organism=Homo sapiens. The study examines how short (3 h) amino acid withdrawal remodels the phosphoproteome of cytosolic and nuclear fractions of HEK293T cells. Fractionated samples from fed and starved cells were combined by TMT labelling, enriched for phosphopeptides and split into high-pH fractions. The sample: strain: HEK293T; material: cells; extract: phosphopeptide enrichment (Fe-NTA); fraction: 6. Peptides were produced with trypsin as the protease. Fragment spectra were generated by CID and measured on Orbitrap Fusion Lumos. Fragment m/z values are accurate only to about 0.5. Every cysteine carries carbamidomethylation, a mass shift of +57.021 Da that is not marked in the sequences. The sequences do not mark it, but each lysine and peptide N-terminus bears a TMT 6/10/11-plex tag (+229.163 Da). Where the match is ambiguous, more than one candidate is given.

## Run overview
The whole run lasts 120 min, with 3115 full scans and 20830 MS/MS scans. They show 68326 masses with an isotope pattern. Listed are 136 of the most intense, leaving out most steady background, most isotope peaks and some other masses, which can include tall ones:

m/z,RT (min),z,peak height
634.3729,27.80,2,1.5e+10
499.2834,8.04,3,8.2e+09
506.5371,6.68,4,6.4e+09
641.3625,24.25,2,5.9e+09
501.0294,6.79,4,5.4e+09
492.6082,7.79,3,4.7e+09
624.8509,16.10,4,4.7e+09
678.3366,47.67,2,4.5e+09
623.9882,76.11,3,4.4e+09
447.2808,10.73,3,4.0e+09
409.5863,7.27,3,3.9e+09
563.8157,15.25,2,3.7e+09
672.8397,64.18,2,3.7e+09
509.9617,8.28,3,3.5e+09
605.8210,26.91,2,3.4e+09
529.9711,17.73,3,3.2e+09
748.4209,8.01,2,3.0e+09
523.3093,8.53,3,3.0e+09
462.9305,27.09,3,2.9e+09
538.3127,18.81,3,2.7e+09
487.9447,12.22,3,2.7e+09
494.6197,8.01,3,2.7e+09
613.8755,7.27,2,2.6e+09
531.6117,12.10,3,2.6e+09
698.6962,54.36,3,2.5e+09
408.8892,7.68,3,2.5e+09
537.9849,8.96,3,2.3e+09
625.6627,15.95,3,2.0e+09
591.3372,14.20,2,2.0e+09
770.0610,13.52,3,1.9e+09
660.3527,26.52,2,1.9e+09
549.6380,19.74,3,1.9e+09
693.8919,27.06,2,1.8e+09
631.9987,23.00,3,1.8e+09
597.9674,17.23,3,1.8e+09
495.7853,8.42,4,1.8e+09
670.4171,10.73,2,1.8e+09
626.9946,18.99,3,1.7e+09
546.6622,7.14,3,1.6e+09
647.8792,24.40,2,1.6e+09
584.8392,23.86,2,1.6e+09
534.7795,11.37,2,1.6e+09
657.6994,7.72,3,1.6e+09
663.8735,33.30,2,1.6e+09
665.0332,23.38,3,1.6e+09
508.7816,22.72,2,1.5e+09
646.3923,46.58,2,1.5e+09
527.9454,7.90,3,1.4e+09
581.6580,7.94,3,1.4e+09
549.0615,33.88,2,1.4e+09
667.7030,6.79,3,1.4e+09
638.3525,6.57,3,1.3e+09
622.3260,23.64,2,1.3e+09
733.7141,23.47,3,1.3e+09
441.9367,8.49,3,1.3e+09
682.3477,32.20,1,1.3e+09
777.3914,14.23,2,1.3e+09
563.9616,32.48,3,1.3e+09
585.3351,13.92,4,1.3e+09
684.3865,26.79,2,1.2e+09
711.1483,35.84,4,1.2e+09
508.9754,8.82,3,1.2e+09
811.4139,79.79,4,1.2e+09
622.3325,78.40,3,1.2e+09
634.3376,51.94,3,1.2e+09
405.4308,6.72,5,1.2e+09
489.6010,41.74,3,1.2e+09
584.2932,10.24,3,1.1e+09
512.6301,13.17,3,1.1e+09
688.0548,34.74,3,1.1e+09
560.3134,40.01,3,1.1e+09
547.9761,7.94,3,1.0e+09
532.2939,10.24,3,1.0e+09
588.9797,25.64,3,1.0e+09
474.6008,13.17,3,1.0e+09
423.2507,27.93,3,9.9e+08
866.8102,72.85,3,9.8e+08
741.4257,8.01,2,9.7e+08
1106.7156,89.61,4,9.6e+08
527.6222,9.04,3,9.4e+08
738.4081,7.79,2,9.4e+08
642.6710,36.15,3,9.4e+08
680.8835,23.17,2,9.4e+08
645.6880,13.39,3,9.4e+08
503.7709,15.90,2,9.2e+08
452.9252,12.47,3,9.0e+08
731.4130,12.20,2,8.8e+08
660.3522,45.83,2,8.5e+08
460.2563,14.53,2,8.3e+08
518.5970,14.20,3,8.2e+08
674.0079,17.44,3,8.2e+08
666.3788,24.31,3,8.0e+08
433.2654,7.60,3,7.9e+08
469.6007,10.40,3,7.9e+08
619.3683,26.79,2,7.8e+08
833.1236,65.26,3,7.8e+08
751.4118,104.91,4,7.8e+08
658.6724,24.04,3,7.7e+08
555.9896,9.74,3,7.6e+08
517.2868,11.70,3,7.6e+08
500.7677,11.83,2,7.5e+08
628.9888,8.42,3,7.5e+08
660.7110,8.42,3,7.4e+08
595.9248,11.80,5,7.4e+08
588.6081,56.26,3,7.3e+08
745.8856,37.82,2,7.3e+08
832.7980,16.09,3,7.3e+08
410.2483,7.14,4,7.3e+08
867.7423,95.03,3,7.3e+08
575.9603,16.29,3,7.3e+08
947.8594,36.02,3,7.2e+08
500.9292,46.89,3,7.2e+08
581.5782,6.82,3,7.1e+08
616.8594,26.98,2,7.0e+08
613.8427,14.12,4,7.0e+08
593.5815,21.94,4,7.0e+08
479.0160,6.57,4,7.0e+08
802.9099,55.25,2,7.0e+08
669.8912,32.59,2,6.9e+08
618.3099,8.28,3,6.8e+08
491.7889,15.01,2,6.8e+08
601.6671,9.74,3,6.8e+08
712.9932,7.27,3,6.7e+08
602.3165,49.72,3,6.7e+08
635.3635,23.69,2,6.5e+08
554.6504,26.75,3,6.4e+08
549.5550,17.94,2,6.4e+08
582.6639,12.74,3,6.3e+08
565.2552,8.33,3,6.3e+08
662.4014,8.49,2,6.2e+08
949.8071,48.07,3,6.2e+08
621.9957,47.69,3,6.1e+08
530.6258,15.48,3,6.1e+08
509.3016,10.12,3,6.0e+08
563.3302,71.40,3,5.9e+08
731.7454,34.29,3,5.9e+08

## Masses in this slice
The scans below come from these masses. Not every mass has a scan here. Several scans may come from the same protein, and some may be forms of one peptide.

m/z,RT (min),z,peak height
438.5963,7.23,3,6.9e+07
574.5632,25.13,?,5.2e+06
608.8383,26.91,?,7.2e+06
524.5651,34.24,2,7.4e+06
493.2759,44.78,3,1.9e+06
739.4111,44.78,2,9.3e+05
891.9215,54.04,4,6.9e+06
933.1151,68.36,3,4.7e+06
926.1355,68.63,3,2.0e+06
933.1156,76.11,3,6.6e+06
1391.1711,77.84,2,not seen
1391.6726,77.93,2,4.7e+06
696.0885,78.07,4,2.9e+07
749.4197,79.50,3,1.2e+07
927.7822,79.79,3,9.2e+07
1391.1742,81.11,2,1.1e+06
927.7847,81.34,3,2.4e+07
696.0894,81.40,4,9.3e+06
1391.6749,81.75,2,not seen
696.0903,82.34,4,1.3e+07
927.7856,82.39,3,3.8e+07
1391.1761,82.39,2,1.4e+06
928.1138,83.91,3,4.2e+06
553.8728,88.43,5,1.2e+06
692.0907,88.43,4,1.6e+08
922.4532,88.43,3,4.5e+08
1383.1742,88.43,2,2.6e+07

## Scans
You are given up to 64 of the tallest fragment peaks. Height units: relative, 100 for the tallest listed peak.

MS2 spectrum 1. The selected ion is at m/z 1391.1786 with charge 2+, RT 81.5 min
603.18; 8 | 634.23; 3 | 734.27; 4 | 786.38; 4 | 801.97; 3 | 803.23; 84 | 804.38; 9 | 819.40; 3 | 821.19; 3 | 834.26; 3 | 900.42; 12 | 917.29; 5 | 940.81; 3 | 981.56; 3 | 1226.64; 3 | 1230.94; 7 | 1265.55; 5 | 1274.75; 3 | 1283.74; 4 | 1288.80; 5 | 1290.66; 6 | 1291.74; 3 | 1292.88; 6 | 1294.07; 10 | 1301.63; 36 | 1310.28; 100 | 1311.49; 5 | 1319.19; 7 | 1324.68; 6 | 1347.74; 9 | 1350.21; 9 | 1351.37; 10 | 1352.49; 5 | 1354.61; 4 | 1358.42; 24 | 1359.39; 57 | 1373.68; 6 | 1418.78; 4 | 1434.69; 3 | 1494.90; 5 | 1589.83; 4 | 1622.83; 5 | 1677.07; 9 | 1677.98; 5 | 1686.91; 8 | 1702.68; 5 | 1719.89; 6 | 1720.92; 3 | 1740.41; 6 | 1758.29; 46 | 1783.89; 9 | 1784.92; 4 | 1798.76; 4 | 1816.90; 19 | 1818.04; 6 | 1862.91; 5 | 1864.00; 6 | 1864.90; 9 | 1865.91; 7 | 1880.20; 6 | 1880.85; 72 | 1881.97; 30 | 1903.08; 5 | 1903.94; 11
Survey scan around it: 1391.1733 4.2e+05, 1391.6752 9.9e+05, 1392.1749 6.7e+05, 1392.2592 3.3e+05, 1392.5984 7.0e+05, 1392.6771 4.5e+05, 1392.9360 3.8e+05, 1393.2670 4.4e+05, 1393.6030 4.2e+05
Top candidate: QMNMS[Phospho]PPPGNAGPVIM[Oxidation]SIEEK
Confidence in the match: 0.90
Fragment assignments:
y3 +EEK: 634.23
y5 +SI: 834.26
y6 +M[Oxidation]: 981.56
y9 +PVI: 1290.66
y10 +G: 1347.74
y11 +A: 1418.78
y14 +PGN: 1686.91
y15 +P: 1783.89
y16 +P: 1880.85
b3 +QMN: 603.18
b4 +M: 734.27
b11: 1434.69
y16-H2O: 1862.91
b5-H3PO4: 803.23
b6-H3PO4: 900.42
b10-H3PO4: 1265.55
b15-H3PO4: 1702.68
b5-H3PO4 iso1: 804.38
y9 iso1: 1291.74
y15 iso1: 1784.92
y16 iso1: 1881.97

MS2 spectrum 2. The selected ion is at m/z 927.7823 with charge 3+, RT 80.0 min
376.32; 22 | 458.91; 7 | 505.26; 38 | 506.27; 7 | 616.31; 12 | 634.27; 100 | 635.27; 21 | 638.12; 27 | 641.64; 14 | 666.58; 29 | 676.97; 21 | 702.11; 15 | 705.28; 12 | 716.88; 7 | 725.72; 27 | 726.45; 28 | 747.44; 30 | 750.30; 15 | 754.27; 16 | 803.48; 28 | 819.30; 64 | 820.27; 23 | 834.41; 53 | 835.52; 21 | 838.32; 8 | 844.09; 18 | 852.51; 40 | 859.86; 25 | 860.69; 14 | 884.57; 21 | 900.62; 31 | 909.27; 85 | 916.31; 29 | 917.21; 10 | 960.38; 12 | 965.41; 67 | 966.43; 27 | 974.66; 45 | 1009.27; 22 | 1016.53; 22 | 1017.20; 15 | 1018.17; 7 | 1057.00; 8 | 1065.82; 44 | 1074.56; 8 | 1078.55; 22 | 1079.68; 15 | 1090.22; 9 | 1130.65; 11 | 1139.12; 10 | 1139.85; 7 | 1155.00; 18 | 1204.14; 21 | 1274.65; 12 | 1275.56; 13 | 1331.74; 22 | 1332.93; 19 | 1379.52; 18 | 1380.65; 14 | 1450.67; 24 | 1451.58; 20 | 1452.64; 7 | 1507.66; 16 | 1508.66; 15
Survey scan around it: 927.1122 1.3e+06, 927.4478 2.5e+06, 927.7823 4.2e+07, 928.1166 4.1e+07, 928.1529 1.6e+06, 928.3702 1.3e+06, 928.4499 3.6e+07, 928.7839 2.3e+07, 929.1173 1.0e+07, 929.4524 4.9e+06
Top candidate: QM[Oxidation]NMS[Phospho]PPPGNAGPVIMSIEEK
Confidence in the match: 0.60
Runners-up: QMNM[Oxidation]S[Phospho]PPPGNAGPVIMSIEEK 0.40
The fragments leave the site open.
Fragment assignments for the leading candidate:
y1 +K: 376.32
y3 +EE: 634.27
y4 +I: 747.44
y5 +S: 834.41
y6 +M: 965.41
y7 +I: 1078.55
y9 +PV: 1274.65
y9²⁺: 638.12
y10 +G: 1331.74
y10²⁺: 666.58
y11²⁺ +A: 702.11
y15²⁺: 884.57
y17²⁺ +S[Phospho]P: 1016.53
b4: 750.30
b10: 1379.52
b11 +A: 1450.67
b11²⁺: 725.72
b12 +G: 1507.66
b12²⁺: 754.27
b14²⁺ +PV: 852.51
b15²⁺ +I: 909.27
b16²⁺ +M: 974.66
b18²⁺ +SI: 1074.56
y3-H2O: 616.31
b5-H3PO4: 819.30
b6-H3PO4: 916.31
b11-H3PO4²⁺: 676.97
b11-H2O²⁺: 716.88
b12-H3PO4²⁺: 705.28
b14-H3PO4²⁺: 803.48
b15-H3PO4²⁺: 859.86
b20-H3PO4²⁺: 1155.00
y2 or b2: 505.26
b19-H3PO4²⁺ or y19-H3PO4²⁺: 1090.22
y19²⁺ or b19²⁺: 1139.12
y3 iso1: 635.27
b5-H3PO4 iso1: 820.27
y5 iso1: 835.52
b6-H3PO4 iso1: 917.21
y6 iso1: 966.43
y7 iso1: 1079.68
y10 iso1: 1332.93
b10 iso1: 1380.65
b11 iso1: 1451.58
b12 iso1: 1508.66

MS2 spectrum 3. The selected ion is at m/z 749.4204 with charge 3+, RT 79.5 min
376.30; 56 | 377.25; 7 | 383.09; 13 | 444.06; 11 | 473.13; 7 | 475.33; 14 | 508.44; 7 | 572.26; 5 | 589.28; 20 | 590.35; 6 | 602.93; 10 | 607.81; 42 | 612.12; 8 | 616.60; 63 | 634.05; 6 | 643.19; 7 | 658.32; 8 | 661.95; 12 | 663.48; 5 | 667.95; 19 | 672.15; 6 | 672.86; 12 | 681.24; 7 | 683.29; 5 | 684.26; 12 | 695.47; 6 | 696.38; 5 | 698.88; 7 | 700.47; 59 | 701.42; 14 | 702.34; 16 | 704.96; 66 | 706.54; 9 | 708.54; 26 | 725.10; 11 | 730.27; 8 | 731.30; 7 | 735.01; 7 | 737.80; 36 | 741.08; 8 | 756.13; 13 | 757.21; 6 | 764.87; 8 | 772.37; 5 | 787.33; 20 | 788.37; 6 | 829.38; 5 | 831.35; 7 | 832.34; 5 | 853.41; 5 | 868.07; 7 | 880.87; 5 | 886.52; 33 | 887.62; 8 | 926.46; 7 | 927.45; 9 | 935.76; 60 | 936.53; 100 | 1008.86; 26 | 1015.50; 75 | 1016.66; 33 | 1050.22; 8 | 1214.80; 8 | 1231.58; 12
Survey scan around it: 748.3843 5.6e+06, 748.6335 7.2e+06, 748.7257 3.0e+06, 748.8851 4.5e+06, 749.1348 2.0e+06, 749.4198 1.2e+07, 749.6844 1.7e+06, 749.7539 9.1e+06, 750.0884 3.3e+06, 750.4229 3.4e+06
Top candidate: TITLEVEPSDTIENVK
Confidence in the match: 0.99
Fragment assignments:
y1 +K: 376.30
y2 +V: 475.33
y3 +N: 589.28
y5 +IE: 831.35
y9: 1231.58
y9²⁺: 616.60
y11²⁺ +VE: 730.27
b4: 658.32
b5 +E: 787.33
b7 +VE: 1015.50
b11²⁺: 708.54
b12²⁺ +I: 764.87
b13²⁺ +E: 829.38
b15²⁺ +NV: 935.76
y3-NH3: 572.26
b12-H2O²⁺: 756.13
b6 or b14²⁺: 886.52
b15-H2O²⁺ or b15-NH3²⁺: 927.45
y1 iso1: 377.25
y3 iso1: 590.35
b5 iso1: 788.37
y5 iso1: 832.34
b7 iso1: 1016.66

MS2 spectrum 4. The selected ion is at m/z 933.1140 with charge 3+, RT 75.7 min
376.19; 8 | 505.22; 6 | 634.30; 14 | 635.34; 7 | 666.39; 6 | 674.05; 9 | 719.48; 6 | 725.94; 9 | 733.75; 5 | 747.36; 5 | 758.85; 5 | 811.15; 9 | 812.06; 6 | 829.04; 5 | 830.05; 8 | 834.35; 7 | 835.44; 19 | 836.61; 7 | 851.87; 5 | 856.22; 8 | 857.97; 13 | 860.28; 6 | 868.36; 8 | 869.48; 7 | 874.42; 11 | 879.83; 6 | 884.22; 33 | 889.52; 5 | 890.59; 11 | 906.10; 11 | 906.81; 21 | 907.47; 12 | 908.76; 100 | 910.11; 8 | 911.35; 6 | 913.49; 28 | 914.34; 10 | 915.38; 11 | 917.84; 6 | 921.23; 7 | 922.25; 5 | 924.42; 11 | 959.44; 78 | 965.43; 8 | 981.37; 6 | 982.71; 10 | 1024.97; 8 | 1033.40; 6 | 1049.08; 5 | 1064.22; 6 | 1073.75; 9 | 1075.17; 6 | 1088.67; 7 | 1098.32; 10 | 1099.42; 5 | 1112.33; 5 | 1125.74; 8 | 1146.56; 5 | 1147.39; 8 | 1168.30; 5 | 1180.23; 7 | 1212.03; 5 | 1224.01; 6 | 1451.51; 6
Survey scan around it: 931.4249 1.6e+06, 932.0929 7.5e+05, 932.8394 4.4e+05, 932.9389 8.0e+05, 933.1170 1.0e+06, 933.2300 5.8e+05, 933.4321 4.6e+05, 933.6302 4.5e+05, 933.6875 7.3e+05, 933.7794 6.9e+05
Top candidate: QM[Oxidation]NM[Oxidation]S[Phospho]PPPGNAGPVIMSIEEK
Confidence in the match: 0.95
Fragment assignments:
y1 +K: 376.19
y3 +EE: 634.30
y4 +I: 747.36
y5 +S: 834.35
y6 +M: 965.43
y10²⁺: 666.39
y12²⁺ +NA: 758.85
y15²⁺ +PPG: 884.22
b11²⁺: 733.75
b14²⁺ +GPV: 860.28
b16²⁺ +IM: 982.71
b5-H3PO4: 835.44
b5-H2O: 915.38
b15-H3PO4²⁺: 868.36
b18-H2O²⁺: 1073.75
b13²⁺ or b14-H3PO4²⁺: 811.15
b19-H3PO4²⁺ or y19-H3PO4²⁺: 1098.32
y3 iso1: 635.34
b5-H3PO4 iso1: 836.61

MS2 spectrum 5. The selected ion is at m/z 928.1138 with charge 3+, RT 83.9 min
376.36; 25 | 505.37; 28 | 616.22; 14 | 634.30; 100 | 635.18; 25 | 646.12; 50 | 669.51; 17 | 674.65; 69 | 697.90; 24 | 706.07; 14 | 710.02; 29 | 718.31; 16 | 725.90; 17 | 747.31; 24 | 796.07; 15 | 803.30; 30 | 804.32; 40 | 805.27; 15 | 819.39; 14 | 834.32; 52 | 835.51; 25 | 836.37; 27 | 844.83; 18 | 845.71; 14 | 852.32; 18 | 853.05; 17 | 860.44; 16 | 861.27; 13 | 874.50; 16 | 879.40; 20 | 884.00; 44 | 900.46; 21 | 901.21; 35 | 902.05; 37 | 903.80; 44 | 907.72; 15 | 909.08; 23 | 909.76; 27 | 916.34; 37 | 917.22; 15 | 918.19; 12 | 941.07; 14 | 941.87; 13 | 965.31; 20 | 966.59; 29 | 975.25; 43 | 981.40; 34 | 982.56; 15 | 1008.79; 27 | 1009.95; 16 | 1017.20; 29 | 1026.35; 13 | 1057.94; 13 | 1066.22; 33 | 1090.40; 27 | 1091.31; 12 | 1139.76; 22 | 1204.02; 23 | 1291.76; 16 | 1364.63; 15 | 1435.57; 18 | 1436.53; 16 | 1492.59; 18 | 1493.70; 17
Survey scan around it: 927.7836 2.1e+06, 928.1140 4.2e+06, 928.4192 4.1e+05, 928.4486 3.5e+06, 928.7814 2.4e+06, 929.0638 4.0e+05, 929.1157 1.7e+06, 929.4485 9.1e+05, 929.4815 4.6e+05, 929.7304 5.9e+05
Compared with scan 1, the neutral mass is about 0.98 Da heavier. The peaks in common include that scan's y3, y5 and y6.
Top candidate: QMN[Deamidated]MS[Phospho]PPPGNAGPVIM[Oxidation]SIEEK
Confidence in the match: 0.50
Runners-up: Q[Deamidated]MNMS[Phospho]PPPGNAGPVIM[Oxidation]SIEEK 0.35
Fragment assignments for the leading candidate:
y1 +K: 376.36
y2 +E: 505.37
y3 +E: 634.30
y4 +I: 747.31
y5 +S: 834.32
y6 +M[Oxidation]: 981.40
y9²⁺ +PVI: 646.12
y10²⁺ +G: 674.65
y11²⁺ +A: 710.02
y16²⁺: 941.07
b10: 1364.63
b11 +A: 1435.57
b12 +G: 1492.59
b14²⁺ +PV: 844.83
b16²⁺ +IM[Oxidation]: 975.25
b19²⁺ +SIE: 1139.76
y3-H2O: 616.22
b5-H3PO4: 804.32
b11-H3PO4²⁺: 669.51
b12-H3PO4²⁺: 697.90
b15-H3PO4²⁺: 852.32
b18-H2O²⁺: 1066.22
b11²⁺ or b4-NH3: 718.31
b15²⁺ or b6-H3PO4: 901.21
b19-H3PO4²⁺ or y18²⁺: 1090.40
b20²⁺ or y20-H2O²⁺: 1204.02
y3 iso1: 635.18
b5-H3PO4 iso1: 805.27
y5 iso1: 835.51
y6 iso1: 982.56
b11 iso1: 1436.53
b12 iso1: 1493.70

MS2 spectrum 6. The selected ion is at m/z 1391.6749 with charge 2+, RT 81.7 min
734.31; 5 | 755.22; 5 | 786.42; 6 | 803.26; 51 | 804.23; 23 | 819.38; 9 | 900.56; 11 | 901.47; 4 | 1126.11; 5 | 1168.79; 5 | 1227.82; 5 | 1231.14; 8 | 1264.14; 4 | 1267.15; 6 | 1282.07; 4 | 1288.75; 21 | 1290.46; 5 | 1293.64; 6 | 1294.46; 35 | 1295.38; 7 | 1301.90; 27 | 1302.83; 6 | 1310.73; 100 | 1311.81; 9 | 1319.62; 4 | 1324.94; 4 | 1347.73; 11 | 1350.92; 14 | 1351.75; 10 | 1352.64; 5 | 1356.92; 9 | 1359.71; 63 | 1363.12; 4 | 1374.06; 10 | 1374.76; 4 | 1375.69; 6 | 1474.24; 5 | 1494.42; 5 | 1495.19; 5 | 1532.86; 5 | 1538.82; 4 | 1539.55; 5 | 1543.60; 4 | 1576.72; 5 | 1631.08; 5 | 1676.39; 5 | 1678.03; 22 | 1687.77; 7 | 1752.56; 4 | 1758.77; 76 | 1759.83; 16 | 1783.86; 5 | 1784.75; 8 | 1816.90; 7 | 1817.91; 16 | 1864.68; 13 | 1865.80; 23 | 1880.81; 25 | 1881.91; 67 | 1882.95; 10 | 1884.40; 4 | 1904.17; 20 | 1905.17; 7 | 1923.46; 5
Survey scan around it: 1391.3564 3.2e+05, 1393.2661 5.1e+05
Top candidate: QMNMS[Phospho]PPPGNAGPVIM[Oxidation]SIEEK selected as M+1
Confidence in the match: 0.70
Fragment assignments:
y10: 1347.73
y12 +NA: 1532.86
y16: 1880.81
b4: 734.31
b14: 1687.77
b5-H3PO4: 803.26
b6-H3PO4: 900.56
b5-H3PO4 iso1: 804.23

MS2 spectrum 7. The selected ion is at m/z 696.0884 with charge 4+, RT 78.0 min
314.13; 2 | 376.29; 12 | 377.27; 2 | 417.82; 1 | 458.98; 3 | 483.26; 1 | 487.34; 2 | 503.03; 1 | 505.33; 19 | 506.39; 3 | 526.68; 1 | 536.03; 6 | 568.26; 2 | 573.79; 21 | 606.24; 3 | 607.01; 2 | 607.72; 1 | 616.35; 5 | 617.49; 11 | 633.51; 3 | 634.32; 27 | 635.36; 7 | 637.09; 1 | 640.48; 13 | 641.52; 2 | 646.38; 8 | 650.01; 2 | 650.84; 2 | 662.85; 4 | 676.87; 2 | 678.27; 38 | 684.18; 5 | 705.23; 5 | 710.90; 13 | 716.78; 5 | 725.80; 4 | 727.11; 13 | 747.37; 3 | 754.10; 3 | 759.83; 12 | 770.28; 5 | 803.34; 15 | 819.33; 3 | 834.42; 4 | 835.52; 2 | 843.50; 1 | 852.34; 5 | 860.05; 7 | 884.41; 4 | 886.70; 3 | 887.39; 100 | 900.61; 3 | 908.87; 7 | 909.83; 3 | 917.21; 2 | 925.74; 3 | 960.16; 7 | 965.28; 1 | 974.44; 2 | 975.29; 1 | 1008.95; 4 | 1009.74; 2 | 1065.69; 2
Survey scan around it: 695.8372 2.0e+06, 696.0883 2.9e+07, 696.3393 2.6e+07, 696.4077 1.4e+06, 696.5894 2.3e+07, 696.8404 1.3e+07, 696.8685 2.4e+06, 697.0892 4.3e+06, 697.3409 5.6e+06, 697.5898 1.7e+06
Top candidate: QM[Oxidation]NMS[Phospho]PPPGNAGPVIMSIEEK
Confidence in the match: 0.50
Runners-up: QMNM[Oxidation]S[Phospho]PPPGNAGPVIMSIEEK 0.40
The fragments leave the site open.
Fragment assignments for the leading candidate:
y1 +K: 376.29
y3 +EE: 634.32
y4 +I: 747.37
y5 +S: 834.42
y15²⁺: 884.41
b11²⁺: 725.80
b14²⁺ +GPV: 852.34
b16²⁺ +IM: 974.44
y3-H2O: 616.35
b5-H3PO4: 819.33
b15-H3PO4²⁺: 860.05
b16-H3PO4²⁺: 925.74
y2 or b2: 505.33
b14-H3PO4²⁺ or b13²⁺: 803.34
y1 iso1: 377.27
y3 iso1: 635.36
y5 iso1: 835.52

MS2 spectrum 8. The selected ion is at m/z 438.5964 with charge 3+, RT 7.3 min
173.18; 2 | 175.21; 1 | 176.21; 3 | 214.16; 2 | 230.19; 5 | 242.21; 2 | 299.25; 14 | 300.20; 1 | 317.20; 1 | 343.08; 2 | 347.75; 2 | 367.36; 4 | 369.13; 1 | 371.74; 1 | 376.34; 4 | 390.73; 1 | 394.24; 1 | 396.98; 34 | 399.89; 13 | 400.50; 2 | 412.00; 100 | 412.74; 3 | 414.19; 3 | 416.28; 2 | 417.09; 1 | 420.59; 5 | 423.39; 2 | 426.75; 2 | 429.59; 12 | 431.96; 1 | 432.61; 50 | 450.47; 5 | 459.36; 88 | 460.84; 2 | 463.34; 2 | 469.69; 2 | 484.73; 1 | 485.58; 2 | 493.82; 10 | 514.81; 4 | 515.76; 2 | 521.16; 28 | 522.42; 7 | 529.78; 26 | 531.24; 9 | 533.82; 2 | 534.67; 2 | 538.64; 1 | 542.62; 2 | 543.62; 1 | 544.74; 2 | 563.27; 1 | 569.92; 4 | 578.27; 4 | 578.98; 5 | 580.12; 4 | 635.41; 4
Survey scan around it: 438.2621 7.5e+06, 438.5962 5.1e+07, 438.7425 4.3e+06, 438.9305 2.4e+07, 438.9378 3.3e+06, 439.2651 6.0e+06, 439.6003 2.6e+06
Top candidate: none found

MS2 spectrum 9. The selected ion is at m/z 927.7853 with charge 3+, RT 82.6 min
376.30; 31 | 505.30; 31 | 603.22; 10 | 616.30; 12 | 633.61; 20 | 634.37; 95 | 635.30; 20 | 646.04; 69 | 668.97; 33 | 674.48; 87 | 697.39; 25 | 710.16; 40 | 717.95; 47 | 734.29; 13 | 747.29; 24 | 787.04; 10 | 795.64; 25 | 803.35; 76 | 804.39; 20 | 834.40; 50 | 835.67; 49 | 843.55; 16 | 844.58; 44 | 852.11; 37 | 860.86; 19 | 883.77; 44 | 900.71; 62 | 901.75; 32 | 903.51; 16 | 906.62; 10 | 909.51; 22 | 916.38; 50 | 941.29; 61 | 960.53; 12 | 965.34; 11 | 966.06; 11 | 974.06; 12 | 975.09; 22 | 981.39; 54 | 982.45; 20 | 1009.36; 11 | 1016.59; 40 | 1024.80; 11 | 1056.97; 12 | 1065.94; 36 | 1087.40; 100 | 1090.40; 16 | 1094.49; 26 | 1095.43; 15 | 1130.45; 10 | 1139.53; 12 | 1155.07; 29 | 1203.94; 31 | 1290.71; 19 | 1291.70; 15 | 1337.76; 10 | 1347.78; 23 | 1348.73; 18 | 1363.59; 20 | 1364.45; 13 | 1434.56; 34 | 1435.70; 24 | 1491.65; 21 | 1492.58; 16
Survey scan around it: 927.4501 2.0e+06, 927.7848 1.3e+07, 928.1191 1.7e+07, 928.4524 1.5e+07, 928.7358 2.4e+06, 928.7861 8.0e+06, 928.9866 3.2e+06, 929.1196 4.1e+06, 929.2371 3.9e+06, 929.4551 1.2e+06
The same neutral mass as scan 1, in a different charge state. Recurring here: scan 1's b3, b4, b11, y3, y5, y9 and y10.
Top candidate: QMNMS[Phospho]PPPGNAGPVIM[Oxidation]SIEEK
Confidence in the match: 0.99
Fragment assignments:
y1 +K: 376.30
y2 +E: 505.30
y3 +E: 634.37
y4 +I: 747.29
y5 +S: 834.40
y9: 1290.71
y9²⁺: 646.04
y10 +G: 1347.78
y10²⁺: 674.48
y11²⁺ +A: 710.16
y16²⁺: 941.29
y17²⁺ +S[Phospho]: 1024.80
b3 +QMN: 603.22
b4 +M: 734.29
b10: 1363.59
b11 +A: 1434.56
b11²⁺: 717.95
b12 +G: 1491.65
b15²⁺ +PVI: 900.71
b20²⁺: 1203.94
y3-H2O: 616.30
b5-H3PO4: 803.35
b10-H3PO4²⁺: 633.61
b11-H3PO4²⁺: 668.97
b12-H3PO4²⁺: 697.39
b15-H3PO4²⁺: 852.11
y13²⁺ or b14-H3PO4²⁺: 795.64
y6 or b6-NH3: 981.39
y18²⁺ or b19-H3PO4²⁺: 1090.40
y7 or b8-H3PO4: 1094.49
y3 iso1: 635.30
b5-H3PO4 iso1: 804.39
y9 iso1: 1291.70
y10 iso1: 1348.73
b10 iso1: 1364.45
b11 iso1: 1435.70
b12 iso1: 1492.58

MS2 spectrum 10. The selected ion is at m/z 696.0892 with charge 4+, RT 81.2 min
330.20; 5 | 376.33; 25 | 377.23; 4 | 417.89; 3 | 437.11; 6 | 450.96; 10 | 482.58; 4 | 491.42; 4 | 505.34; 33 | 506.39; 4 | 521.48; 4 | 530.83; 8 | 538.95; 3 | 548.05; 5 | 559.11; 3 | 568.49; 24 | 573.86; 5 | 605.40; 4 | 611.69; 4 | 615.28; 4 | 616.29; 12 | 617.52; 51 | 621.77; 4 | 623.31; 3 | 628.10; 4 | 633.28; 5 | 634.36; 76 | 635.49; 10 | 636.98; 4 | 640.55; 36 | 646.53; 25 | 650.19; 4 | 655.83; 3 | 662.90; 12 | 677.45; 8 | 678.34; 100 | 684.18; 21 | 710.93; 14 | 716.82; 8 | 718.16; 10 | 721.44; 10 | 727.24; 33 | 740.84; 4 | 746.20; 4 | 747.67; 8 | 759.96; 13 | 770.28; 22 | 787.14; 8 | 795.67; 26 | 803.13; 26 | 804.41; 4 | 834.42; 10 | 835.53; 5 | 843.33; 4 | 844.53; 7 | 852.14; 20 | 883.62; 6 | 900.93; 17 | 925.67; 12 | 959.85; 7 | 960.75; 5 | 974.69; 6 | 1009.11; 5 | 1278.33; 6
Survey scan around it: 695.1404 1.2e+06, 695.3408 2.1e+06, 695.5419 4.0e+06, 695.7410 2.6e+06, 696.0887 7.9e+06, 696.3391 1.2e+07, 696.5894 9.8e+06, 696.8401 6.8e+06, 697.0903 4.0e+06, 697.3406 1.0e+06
The same neutral mass as scan 9, at another charge. Shared peaks include that scan's b11²⁺, b15²⁺, y1, y2, y3 and y5.
Top candidate: QMNMS[Phospho]PPPGNAGPVIM[Oxidation]SIEEK
Confidence in the match: 0.90
Fragment assignments:
y1 +K: 376.33
y2 +E: 505.34
y3 +E: 634.36
y5 +SI: 834.42
y5²⁺: 417.89
y6²⁺ +M[Oxidation]: 491.42
b11²⁺: 718.16
b15²⁺: 900.93
y3-H2O: 616.29
b10-H3PO4²⁺: 633.28
b15-H3PO4²⁺: 852.14
b16-H3PO4²⁺: 925.67
a1: 330.20
y13²⁺ or b14-H3PO4²⁺: 795.67
y1 iso1: 377.23
y2 iso1: 506.39
y3 iso1: 635.49
y5 iso1: 835.53

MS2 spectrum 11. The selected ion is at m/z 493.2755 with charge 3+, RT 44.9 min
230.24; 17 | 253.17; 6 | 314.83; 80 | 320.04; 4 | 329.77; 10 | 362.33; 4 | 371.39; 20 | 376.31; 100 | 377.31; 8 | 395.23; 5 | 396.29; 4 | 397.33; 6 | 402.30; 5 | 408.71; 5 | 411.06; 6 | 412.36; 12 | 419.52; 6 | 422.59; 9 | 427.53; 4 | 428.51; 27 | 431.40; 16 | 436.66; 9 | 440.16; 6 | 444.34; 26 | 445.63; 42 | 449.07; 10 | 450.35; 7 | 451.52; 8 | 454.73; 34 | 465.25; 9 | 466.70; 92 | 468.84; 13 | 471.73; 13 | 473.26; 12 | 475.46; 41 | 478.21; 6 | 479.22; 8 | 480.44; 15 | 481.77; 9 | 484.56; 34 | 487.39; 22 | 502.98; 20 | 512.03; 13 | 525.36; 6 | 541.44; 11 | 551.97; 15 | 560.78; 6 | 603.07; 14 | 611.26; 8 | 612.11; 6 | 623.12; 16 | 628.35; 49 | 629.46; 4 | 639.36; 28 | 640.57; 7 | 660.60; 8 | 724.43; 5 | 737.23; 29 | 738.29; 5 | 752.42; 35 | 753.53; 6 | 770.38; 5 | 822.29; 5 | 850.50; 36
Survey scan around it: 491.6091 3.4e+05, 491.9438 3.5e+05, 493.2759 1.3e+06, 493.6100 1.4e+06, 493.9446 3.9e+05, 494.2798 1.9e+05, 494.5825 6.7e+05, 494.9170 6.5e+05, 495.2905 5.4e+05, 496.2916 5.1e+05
Top candidate: S[Phospho]LLNIHDK
Confidence in the match: 0.95
Fragment assignments:
y1 +K: 376.31
y3 +HD: 628.35
y3²⁺: 314.83
y4²⁺ +I: 371.39
y5²⁺ +N: 428.51
y6²⁺ +L: 484.56
y7²⁺ +L: 541.44
b1 +S[Phospho]: 397.33
b4 +LLN: 737.23
b5 +I: 850.50
b7²⁺ +HD: 551.97
y2-H2O: 473.26
b2-H3PO4: 412.36
b3-H3PO4: 525.36
b4-H3PO4: 639.36
b5-H3PO4: 752.42
b6-H3PO4²⁺: 445.63
b7-H3PO4²⁺: 502.98
p-H2O³⁺: 487.39
y1 iso1: 377.31
y3 iso1: 629.46
b4 iso1: 738.29
b5-H3PO4 iso1: 753.53

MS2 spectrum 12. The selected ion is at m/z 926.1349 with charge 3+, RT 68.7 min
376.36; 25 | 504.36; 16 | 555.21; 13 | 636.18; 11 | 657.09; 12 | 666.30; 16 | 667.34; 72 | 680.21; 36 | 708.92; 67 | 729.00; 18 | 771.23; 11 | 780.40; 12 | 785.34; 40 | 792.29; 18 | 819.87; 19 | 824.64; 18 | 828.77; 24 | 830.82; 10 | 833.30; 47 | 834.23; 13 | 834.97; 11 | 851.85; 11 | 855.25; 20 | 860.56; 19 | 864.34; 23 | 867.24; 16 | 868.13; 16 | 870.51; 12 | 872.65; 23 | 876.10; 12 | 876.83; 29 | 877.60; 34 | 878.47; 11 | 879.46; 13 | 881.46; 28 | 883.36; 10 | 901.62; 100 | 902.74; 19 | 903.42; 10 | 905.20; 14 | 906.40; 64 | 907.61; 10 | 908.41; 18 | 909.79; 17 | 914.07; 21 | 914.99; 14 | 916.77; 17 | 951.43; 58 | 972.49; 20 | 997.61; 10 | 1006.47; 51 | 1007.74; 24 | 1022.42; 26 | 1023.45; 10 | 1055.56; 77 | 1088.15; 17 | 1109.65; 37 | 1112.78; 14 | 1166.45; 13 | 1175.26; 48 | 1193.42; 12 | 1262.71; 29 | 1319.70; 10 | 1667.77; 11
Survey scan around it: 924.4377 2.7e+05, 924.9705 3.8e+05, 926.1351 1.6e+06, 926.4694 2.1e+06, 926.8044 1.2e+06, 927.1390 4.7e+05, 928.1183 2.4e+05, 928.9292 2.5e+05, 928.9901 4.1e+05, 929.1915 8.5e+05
Top candidate: QQFTVSSGES[Phospho]PPLSAGNIYQK
Confidence in the match: 0.90
Runners-up: QQFTVSS[Phospho]GESPPLSAGNIYQK 0.05
The fragments leave the site open.
Fragment assignments for the leading candidate:
y1 +K: 376.36
y2 +Q: 504.36
y3 +Y: 667.34
y4 +I: 780.40
y6 +GN: 951.43
y8 +SA: 1109.65
y10 +PL: 1319.70
y11²⁺ +P: 708.92
y12²⁺ +S[Phospho]: 792.29
y16²⁺: 972.49
b5: 833.30
b9: 1193.42
b13: 1667.77
b18²⁺: 1055.56
b6-NH3: 903.42
b12-H3PO4²⁺: 729.00
b13-H3PO4²⁺: 785.34
b14-H3PO4²⁺: 828.77
b15-H3PO4²⁺: 864.34
b18-H3PO4²⁺: 1006.47
b19-H3PO4²⁺: 1088.15
b14²⁺ or y5-NH3: 877.60
y7 or y17²⁺: 1022.42
b5 iso1: 834.23

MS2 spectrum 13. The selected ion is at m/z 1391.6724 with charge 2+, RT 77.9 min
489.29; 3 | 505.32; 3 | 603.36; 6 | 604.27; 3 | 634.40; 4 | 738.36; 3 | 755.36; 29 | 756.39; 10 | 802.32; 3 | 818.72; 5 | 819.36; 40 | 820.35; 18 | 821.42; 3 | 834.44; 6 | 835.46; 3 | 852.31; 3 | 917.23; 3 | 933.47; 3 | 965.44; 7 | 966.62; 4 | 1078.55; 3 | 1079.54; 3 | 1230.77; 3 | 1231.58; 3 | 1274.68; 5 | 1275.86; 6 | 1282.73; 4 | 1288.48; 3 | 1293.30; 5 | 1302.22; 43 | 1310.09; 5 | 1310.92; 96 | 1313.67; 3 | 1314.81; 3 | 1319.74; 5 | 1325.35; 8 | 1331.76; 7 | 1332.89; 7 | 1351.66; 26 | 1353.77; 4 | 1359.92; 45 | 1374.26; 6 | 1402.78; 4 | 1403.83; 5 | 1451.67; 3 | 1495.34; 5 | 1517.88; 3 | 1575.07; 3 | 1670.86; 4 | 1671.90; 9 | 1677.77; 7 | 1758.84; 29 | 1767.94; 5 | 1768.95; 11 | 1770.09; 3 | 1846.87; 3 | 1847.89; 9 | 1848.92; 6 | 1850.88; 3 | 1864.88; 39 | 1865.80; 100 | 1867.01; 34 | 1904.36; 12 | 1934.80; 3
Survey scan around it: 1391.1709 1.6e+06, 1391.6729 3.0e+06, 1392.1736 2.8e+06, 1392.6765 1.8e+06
Against scan 1, the neutral mass is about 0.99 Da heavier. The peaks in common include scan 1's b3, y3 and y5.
Top candidate: QMNM[Oxidation]S[Phospho]PPPGN[Deamidated]AGPVIMSIEEK
Confidence in the match: 0.85
Fragment assignments:
y2 +EK: 505.32
y3 +E: 634.40
y5 +SI: 834.44
y6 +M: 965.44
y7 +I: 1078.55
y9 +PV: 1274.68
y10 +G: 1331.76
y11 +A: 1402.78
y12 +N[Deamidated]: 1517.88
y14 +PG: 1671.90
y15 +P: 1768.95
y16 +P: 1865.80
y16²⁺: 933.47
b2 +QM: 489.29
b3 +N: 603.36
b5 +M[Oxidation]S[Phospho]: 917.23
b11: 1451.67
y10-H2O: 1313.67
y10-NH3: 1314.81
y16-H2O: 1847.89
b5-H3PO4: 819.36
b10-H3PO4: 1282.73
b11-H3PO4: 1353.77
b16-H3PO4: 1850.88
b3 iso1: 604.27
b5-H3PO4 iso1: 820.35
y5 iso1: 835.46
y6 iso1: 966.62
y10 iso1: 1332.89
y15 iso1: 1770.09

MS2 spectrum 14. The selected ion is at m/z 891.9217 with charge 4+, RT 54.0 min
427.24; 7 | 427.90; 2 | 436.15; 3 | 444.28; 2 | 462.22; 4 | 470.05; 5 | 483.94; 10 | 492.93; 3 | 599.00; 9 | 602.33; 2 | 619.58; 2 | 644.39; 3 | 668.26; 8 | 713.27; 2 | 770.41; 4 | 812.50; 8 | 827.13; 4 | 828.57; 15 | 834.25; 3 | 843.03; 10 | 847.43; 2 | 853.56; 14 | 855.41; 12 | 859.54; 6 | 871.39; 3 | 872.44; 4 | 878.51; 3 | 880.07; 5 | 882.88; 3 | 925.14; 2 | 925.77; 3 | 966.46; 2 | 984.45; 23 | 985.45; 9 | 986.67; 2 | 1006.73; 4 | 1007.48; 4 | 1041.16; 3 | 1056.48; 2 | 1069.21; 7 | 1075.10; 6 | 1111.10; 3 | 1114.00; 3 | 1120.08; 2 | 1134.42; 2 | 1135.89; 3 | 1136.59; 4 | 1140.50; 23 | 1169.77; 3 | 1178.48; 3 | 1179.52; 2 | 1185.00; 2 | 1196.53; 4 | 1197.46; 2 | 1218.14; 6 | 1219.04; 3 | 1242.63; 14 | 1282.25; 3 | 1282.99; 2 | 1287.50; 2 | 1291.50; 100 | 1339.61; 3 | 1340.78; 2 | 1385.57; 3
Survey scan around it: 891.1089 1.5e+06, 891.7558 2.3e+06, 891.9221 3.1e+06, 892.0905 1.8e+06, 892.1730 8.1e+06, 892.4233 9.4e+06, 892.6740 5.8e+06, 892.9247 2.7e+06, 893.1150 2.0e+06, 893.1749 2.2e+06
Top candidate: MTPPGGTLPGAEDVY[Phospho]GGSRDTPPHHGVQTPVQ
Confidence in the match: 0.35
Runners-up: MTPPGGTLPGAEDVYGGS[Phospho]RDTPPHHGVQTPVQ 0.30; MTPPGGTLPGAEDVYGGSRDT[Phospho]PPHHGVQTPVQ 0.25
The fragments leave the site open.
Fragment assignments for the leading candidate:
y11: 1196.53
y11²⁺: 599.00
y15²⁺: 828.57
y19²⁺: 1056.48
y20²⁺ +D: 1114.00
y23²⁺ +GAE: 1242.63
y24²⁺ +P: 1291.50
b2 +MT: 462.22
b5 +PPG: 713.27
b6 +G: 770.41
b7 +T: 871.39
b8 +L: 984.45
b31³⁺: 1140.50
y8-H2O: 847.43
b7-H2O: 853.56
b8 iso1: 985.45
y11 iso1: 1197.46

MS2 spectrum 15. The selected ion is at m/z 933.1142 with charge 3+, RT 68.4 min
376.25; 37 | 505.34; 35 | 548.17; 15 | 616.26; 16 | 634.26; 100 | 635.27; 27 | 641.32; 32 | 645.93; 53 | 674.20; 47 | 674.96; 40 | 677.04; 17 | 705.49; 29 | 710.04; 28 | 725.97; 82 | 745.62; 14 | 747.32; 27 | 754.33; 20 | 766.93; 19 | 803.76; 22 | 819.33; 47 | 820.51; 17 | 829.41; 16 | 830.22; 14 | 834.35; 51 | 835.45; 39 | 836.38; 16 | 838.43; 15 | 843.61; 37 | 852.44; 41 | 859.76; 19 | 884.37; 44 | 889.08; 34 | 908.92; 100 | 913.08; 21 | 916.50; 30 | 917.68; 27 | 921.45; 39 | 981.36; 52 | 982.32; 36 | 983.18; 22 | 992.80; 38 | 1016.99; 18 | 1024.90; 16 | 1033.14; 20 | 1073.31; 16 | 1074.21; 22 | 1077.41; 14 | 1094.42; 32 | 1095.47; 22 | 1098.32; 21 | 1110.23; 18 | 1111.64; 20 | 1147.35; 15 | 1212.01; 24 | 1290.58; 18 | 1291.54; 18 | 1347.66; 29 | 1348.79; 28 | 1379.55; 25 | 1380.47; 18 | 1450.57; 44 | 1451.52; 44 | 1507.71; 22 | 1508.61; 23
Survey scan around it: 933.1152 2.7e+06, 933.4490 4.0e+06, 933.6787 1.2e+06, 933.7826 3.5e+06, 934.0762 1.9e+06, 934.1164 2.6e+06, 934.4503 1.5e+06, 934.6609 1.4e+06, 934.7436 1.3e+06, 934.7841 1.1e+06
The same precursor as scan 4, but 7 min earlier. A modification may sit on another residue here, which would move the fragments between the two sites. Recurring here: that scan's y1, y3, y4 and y5.
Top candidate: QM[Oxidation]NMS[Phospho]PPPGNAGPVIM[Oxidation]SIEEK
Confidence in the match: 0.60
Runners-up: QMNM[Oxidation]S[Phospho]PPPGNAGPVIM[Oxidation]SIEEK 0.40
The fragments leave the site open.
Fragment assignments for the leading candidate:
y1 +K: 376.25
y2 +E: 505.34
y3 +E: 634.26
y4 +I: 747.32
y5 +S: 834.35
y6 +M[Oxidation]: 981.36
y7 +I: 1094.42
y9 +PV: 1290.58
y9²⁺: 645.93
y10 +G: 1347.66
y10²⁺: 674.20
y11²⁺ +A: 710.04
y12²⁺ +N: 766.93
y17²⁺: 1024.90
b10: 1379.55
b11 +A: 1450.57
b11²⁺: 725.97
b12 +G: 1507.71
b14²⁺ +PV: 852.44
b15²⁺ +I: 908.92
y3-H2O: 616.26
y7-NH3: 1077.41
b5-H3PO4: 819.33
b6-H3PO4: 916.50
b10-H3PO4²⁺: 641.32
b11-H3PO4²⁺: 677.04
b12-H3PO4²⁺: 705.49
b14-H3PO4²⁺: 803.76
b15-H3PO4²⁺: 859.76
b17-H2O²⁺: 1016.99
b12²⁺ or b13-H3PO4²⁺: 754.33
b14-H2O²⁺ or y14²⁺: 843.61
b19-H3PO4²⁺ or y19-H3PO4²⁺: 1098.32
y19²⁺ or b19²⁺: 1147.35
y3 iso1: 635.27
b5-H3PO4 iso1: 820.51
y6 iso1: 982.32
y7 iso1: 1095.47
y10 iso1: 1348.79
b10 iso1: 1380.47
b11 iso1: 1451.52
b12 iso1: 1508.61

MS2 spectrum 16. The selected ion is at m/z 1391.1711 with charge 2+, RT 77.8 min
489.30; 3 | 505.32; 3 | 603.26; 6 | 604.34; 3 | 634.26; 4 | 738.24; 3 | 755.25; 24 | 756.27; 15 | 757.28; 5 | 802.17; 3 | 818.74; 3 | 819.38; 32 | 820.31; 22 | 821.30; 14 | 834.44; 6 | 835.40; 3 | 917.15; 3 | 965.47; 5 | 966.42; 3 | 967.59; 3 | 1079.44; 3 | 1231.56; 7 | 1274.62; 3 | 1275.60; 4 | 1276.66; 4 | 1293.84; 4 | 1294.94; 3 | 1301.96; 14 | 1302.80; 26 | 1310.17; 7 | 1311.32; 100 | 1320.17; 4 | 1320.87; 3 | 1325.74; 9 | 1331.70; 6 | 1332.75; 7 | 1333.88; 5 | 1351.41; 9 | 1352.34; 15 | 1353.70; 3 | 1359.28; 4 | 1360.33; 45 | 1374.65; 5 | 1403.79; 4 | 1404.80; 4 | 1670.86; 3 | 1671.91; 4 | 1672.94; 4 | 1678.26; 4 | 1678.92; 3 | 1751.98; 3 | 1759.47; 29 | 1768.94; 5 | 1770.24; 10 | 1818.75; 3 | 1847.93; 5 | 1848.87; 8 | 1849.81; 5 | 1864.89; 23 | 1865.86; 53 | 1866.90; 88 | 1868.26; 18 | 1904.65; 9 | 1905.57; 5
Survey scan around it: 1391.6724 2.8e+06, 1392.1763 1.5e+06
Same neutral mass as scan 10, at another charge, but 3 min earlier. A modification may sit on another residue here, which would move the fragments between the two sites. Shared peaks include scan 10's y2, y3 and y5.
Top candidate: QMNM[Oxidation]S[Phospho]PPPGNAGPVIMSIEEK
Confidence in the match: 0.80
Runners-up: QM[Oxidation]NMS[Phospho]PPPGNAGPVIMSIEEK 0.10
The fragments leave the site open.
Fragment assignments for the leading candidate:
y2 +EK: 505.32
y3 +E: 634.26
y5 +SI: 834.44
y6 +M: 965.47
y9 +PVI: 1274.62
y10 +G: 1331.70
y14: 1670.86
y16 +PP: 1864.89
b2 +QM: 489.30
b3 +N: 603.26
b5 +M[Oxidation]S[Phospho]: 917.15
y16-NH3: 1847.93
y17-H3PO4²⁺: 967.59
b5-H3PO4: 819.38
a10: 1351.41
b5-H3PO4 iso1: 820.31
y5 iso1: 835.40
y6 iso1: 966.42

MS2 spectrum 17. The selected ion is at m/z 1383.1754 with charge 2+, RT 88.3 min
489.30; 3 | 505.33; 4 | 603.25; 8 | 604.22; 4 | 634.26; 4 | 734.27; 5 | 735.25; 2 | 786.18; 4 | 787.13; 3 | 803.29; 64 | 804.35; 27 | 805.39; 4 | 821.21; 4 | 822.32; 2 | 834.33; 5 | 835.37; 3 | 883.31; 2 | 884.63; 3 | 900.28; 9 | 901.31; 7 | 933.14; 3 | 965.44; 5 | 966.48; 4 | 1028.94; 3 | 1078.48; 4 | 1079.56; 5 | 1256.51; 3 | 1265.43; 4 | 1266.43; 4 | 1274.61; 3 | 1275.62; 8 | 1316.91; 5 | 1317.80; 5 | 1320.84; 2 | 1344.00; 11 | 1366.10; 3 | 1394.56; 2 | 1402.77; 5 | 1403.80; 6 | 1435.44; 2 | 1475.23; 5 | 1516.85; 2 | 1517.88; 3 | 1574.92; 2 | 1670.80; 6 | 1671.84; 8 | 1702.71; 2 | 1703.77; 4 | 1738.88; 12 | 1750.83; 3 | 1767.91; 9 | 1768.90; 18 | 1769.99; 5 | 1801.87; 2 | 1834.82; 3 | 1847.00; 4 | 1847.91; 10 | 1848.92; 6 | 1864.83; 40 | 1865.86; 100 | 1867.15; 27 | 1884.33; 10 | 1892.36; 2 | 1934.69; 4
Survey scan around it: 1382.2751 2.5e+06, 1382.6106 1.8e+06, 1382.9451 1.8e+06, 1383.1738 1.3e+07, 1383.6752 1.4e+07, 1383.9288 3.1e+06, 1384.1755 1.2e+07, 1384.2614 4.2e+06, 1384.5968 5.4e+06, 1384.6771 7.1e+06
Compared with scan 10, this peptide measures about 15.99 Da lighter. Shared peaks include that scan's y2, y3 and y5.
Top candidate: QMNMS[Phospho]PPPGNAGPVIMSIEEK
Confidence in the match: 0.99
Fragment assignments:
y2 +EK: 505.33
y3 +E: 634.26
y5 +SI: 834.33
y6 +M: 965.44
y7 +I: 1078.48
y9 +PV: 1274.61
y11 +AG: 1402.77
y12 +N: 1516.85
y14 +PG: 1670.80
y15 +P: 1767.91
y15²⁺: 884.63
y16 +P: 1864.83
y16²⁺: 933.14
b2 +QM: 489.30
b3 +N: 603.25
b4 +M: 734.27
b5 +S[Phospho]: 901.31
y15-NH3: 1750.83
y16-H2O: 1847.00
y16-NH3: 1847.91
b5-H3PO4: 803.29
b5-H2O: 883.31
b6-H3PO4: 900.28
b10-H3PO4: 1265.43
b15-H3PO4: 1702.71
b3 iso1: 604.22
b4 iso1: 735.25
b5-H3PO4 iso1: 804.35
y5 iso1: 835.37
y6 iso1: 966.48
y16-NH3 iso1: 1848.92

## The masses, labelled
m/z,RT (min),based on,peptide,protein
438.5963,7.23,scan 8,no label,-
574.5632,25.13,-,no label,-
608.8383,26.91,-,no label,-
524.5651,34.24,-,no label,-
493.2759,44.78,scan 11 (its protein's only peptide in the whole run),S[Phospho]LLNIHDK,CCDC14 (rests on one peptide)
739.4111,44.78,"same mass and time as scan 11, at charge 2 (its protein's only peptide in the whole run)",S[Phospho]LLNIHDK,CCDC14 (rests on one peptide)
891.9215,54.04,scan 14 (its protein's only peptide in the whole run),MTPPGGTLPGAEDVY[Phospho]GGSRDTPPHHGVQTPVQ (site uncertain),POU3F2 (rests on one peptide)
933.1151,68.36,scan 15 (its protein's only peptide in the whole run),QM[Oxidation]NMS[Phospho]PPPGNAGPVIM[Oxidation]SIEEK (site uncertain),PABPN1 (or a close relative) (rests on one peptide)
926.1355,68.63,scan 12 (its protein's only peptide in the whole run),QQFTVSSGES[Phospho]PPLSAGNIYQK (site uncertain),WDR81 (rests on one peptide)
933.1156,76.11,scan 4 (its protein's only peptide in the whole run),QM[Oxidation]NM[Oxidation]S[Phospho]PPPGNAGPVIMSIEEK,PABPN1 (or a close relative) (rests on one peptide)
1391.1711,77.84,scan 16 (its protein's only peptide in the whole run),QMNM[Oxidation]S[Phospho]PPPGNAGPVIMSIEEK (site uncertain),PABPN1 (or a close relative) (rests on one peptide)
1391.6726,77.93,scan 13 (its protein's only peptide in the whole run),QMNM[Oxidation]S[Phospho]PPPGN[Deamidated]AGPVIMSIEEK,PABPN1 (or a close relative) (rests on one peptide)
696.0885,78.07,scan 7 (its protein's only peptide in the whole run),QM[Oxidation]NMS[Phospho]PPPGNAGPVIMSIEEK (site uncertain),PABPN1 (or a close relative) (rests on one peptide)
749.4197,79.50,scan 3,TITLEVEPSDTIENVK,UBA52 (or a close relative)
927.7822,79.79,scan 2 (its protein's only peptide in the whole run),QM[Oxidation]NMS[Phospho]PPPGNAGPVIMSIEEK (site uncertain),PABPN1 (or a close relative) (rests on one peptide)
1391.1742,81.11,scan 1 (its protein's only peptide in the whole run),QMNMS[Phospho]PPPGNAGPVIM[Oxidation]SIEEK,PABPN1 (or a close relative) (rests on one peptide)
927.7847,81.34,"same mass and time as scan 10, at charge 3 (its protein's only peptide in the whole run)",QMNMS[Phospho]PPPGNAGPVIM[Oxidation]SIEEK,PABPN1 (or a close relative) (rests on one peptide)
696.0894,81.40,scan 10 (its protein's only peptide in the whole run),QMNMS[Phospho]PPPGNAGPVIM[Oxidation]SIEEK,PABPN1 (or a close relative) (rests on one peptide)
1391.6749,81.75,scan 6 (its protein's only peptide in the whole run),QMNMS[Phospho]PPPGNAGPVIM[Oxidation]SIEEK selected as M+1 (uncertain),"PABPN1 (or a close relative), if the peptide is right (rests on one peptide)"
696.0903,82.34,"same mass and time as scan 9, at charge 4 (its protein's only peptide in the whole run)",QMNMS[Phospho]PPPGNAGPVIM[Oxidation]SIEEK,PABPN1 (or a close relative) (rests on one peptide)
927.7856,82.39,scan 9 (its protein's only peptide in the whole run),QMNMS[Phospho]PPPGNAGPVIM[Oxidation]SIEEK,PABPN1 (or a close relative) (rests on one peptide)
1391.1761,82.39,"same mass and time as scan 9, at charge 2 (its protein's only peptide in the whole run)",QMNMS[Phospho]PPPGNAGPVIM[Oxidation]SIEEK,PABPN1 (or a close relative) (rests on one peptide)
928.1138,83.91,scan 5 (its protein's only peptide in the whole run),QMN[Deamidated]MS[Phospho]PPPGNAGPVIM[Oxidation]SIEEK (uncertain),PABPN1 (or a close relative) (rests on one peptide)
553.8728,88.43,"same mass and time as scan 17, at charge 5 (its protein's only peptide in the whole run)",QMNMS[Phospho]PPPGNAGPVIMSIEEK,PABPN1 (or a close relative) (rests on one peptide)
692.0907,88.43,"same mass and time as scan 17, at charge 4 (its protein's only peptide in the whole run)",QMNMS[Phospho]PPPGNAGPVIMSIEEK,PABPN1 (or a close relative) (rests on one peptide)
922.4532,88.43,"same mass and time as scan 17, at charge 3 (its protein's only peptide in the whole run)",QMNMS[Phospho]PPPGNAGPVIMSIEEK,PABPN1 (or a close relative) (rests on one peptide)
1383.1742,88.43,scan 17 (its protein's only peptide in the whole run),QMNMS[Phospho]PPPGNAGPVIMSIEEK,PABPN1 (or a close relative) (rests on one peptide)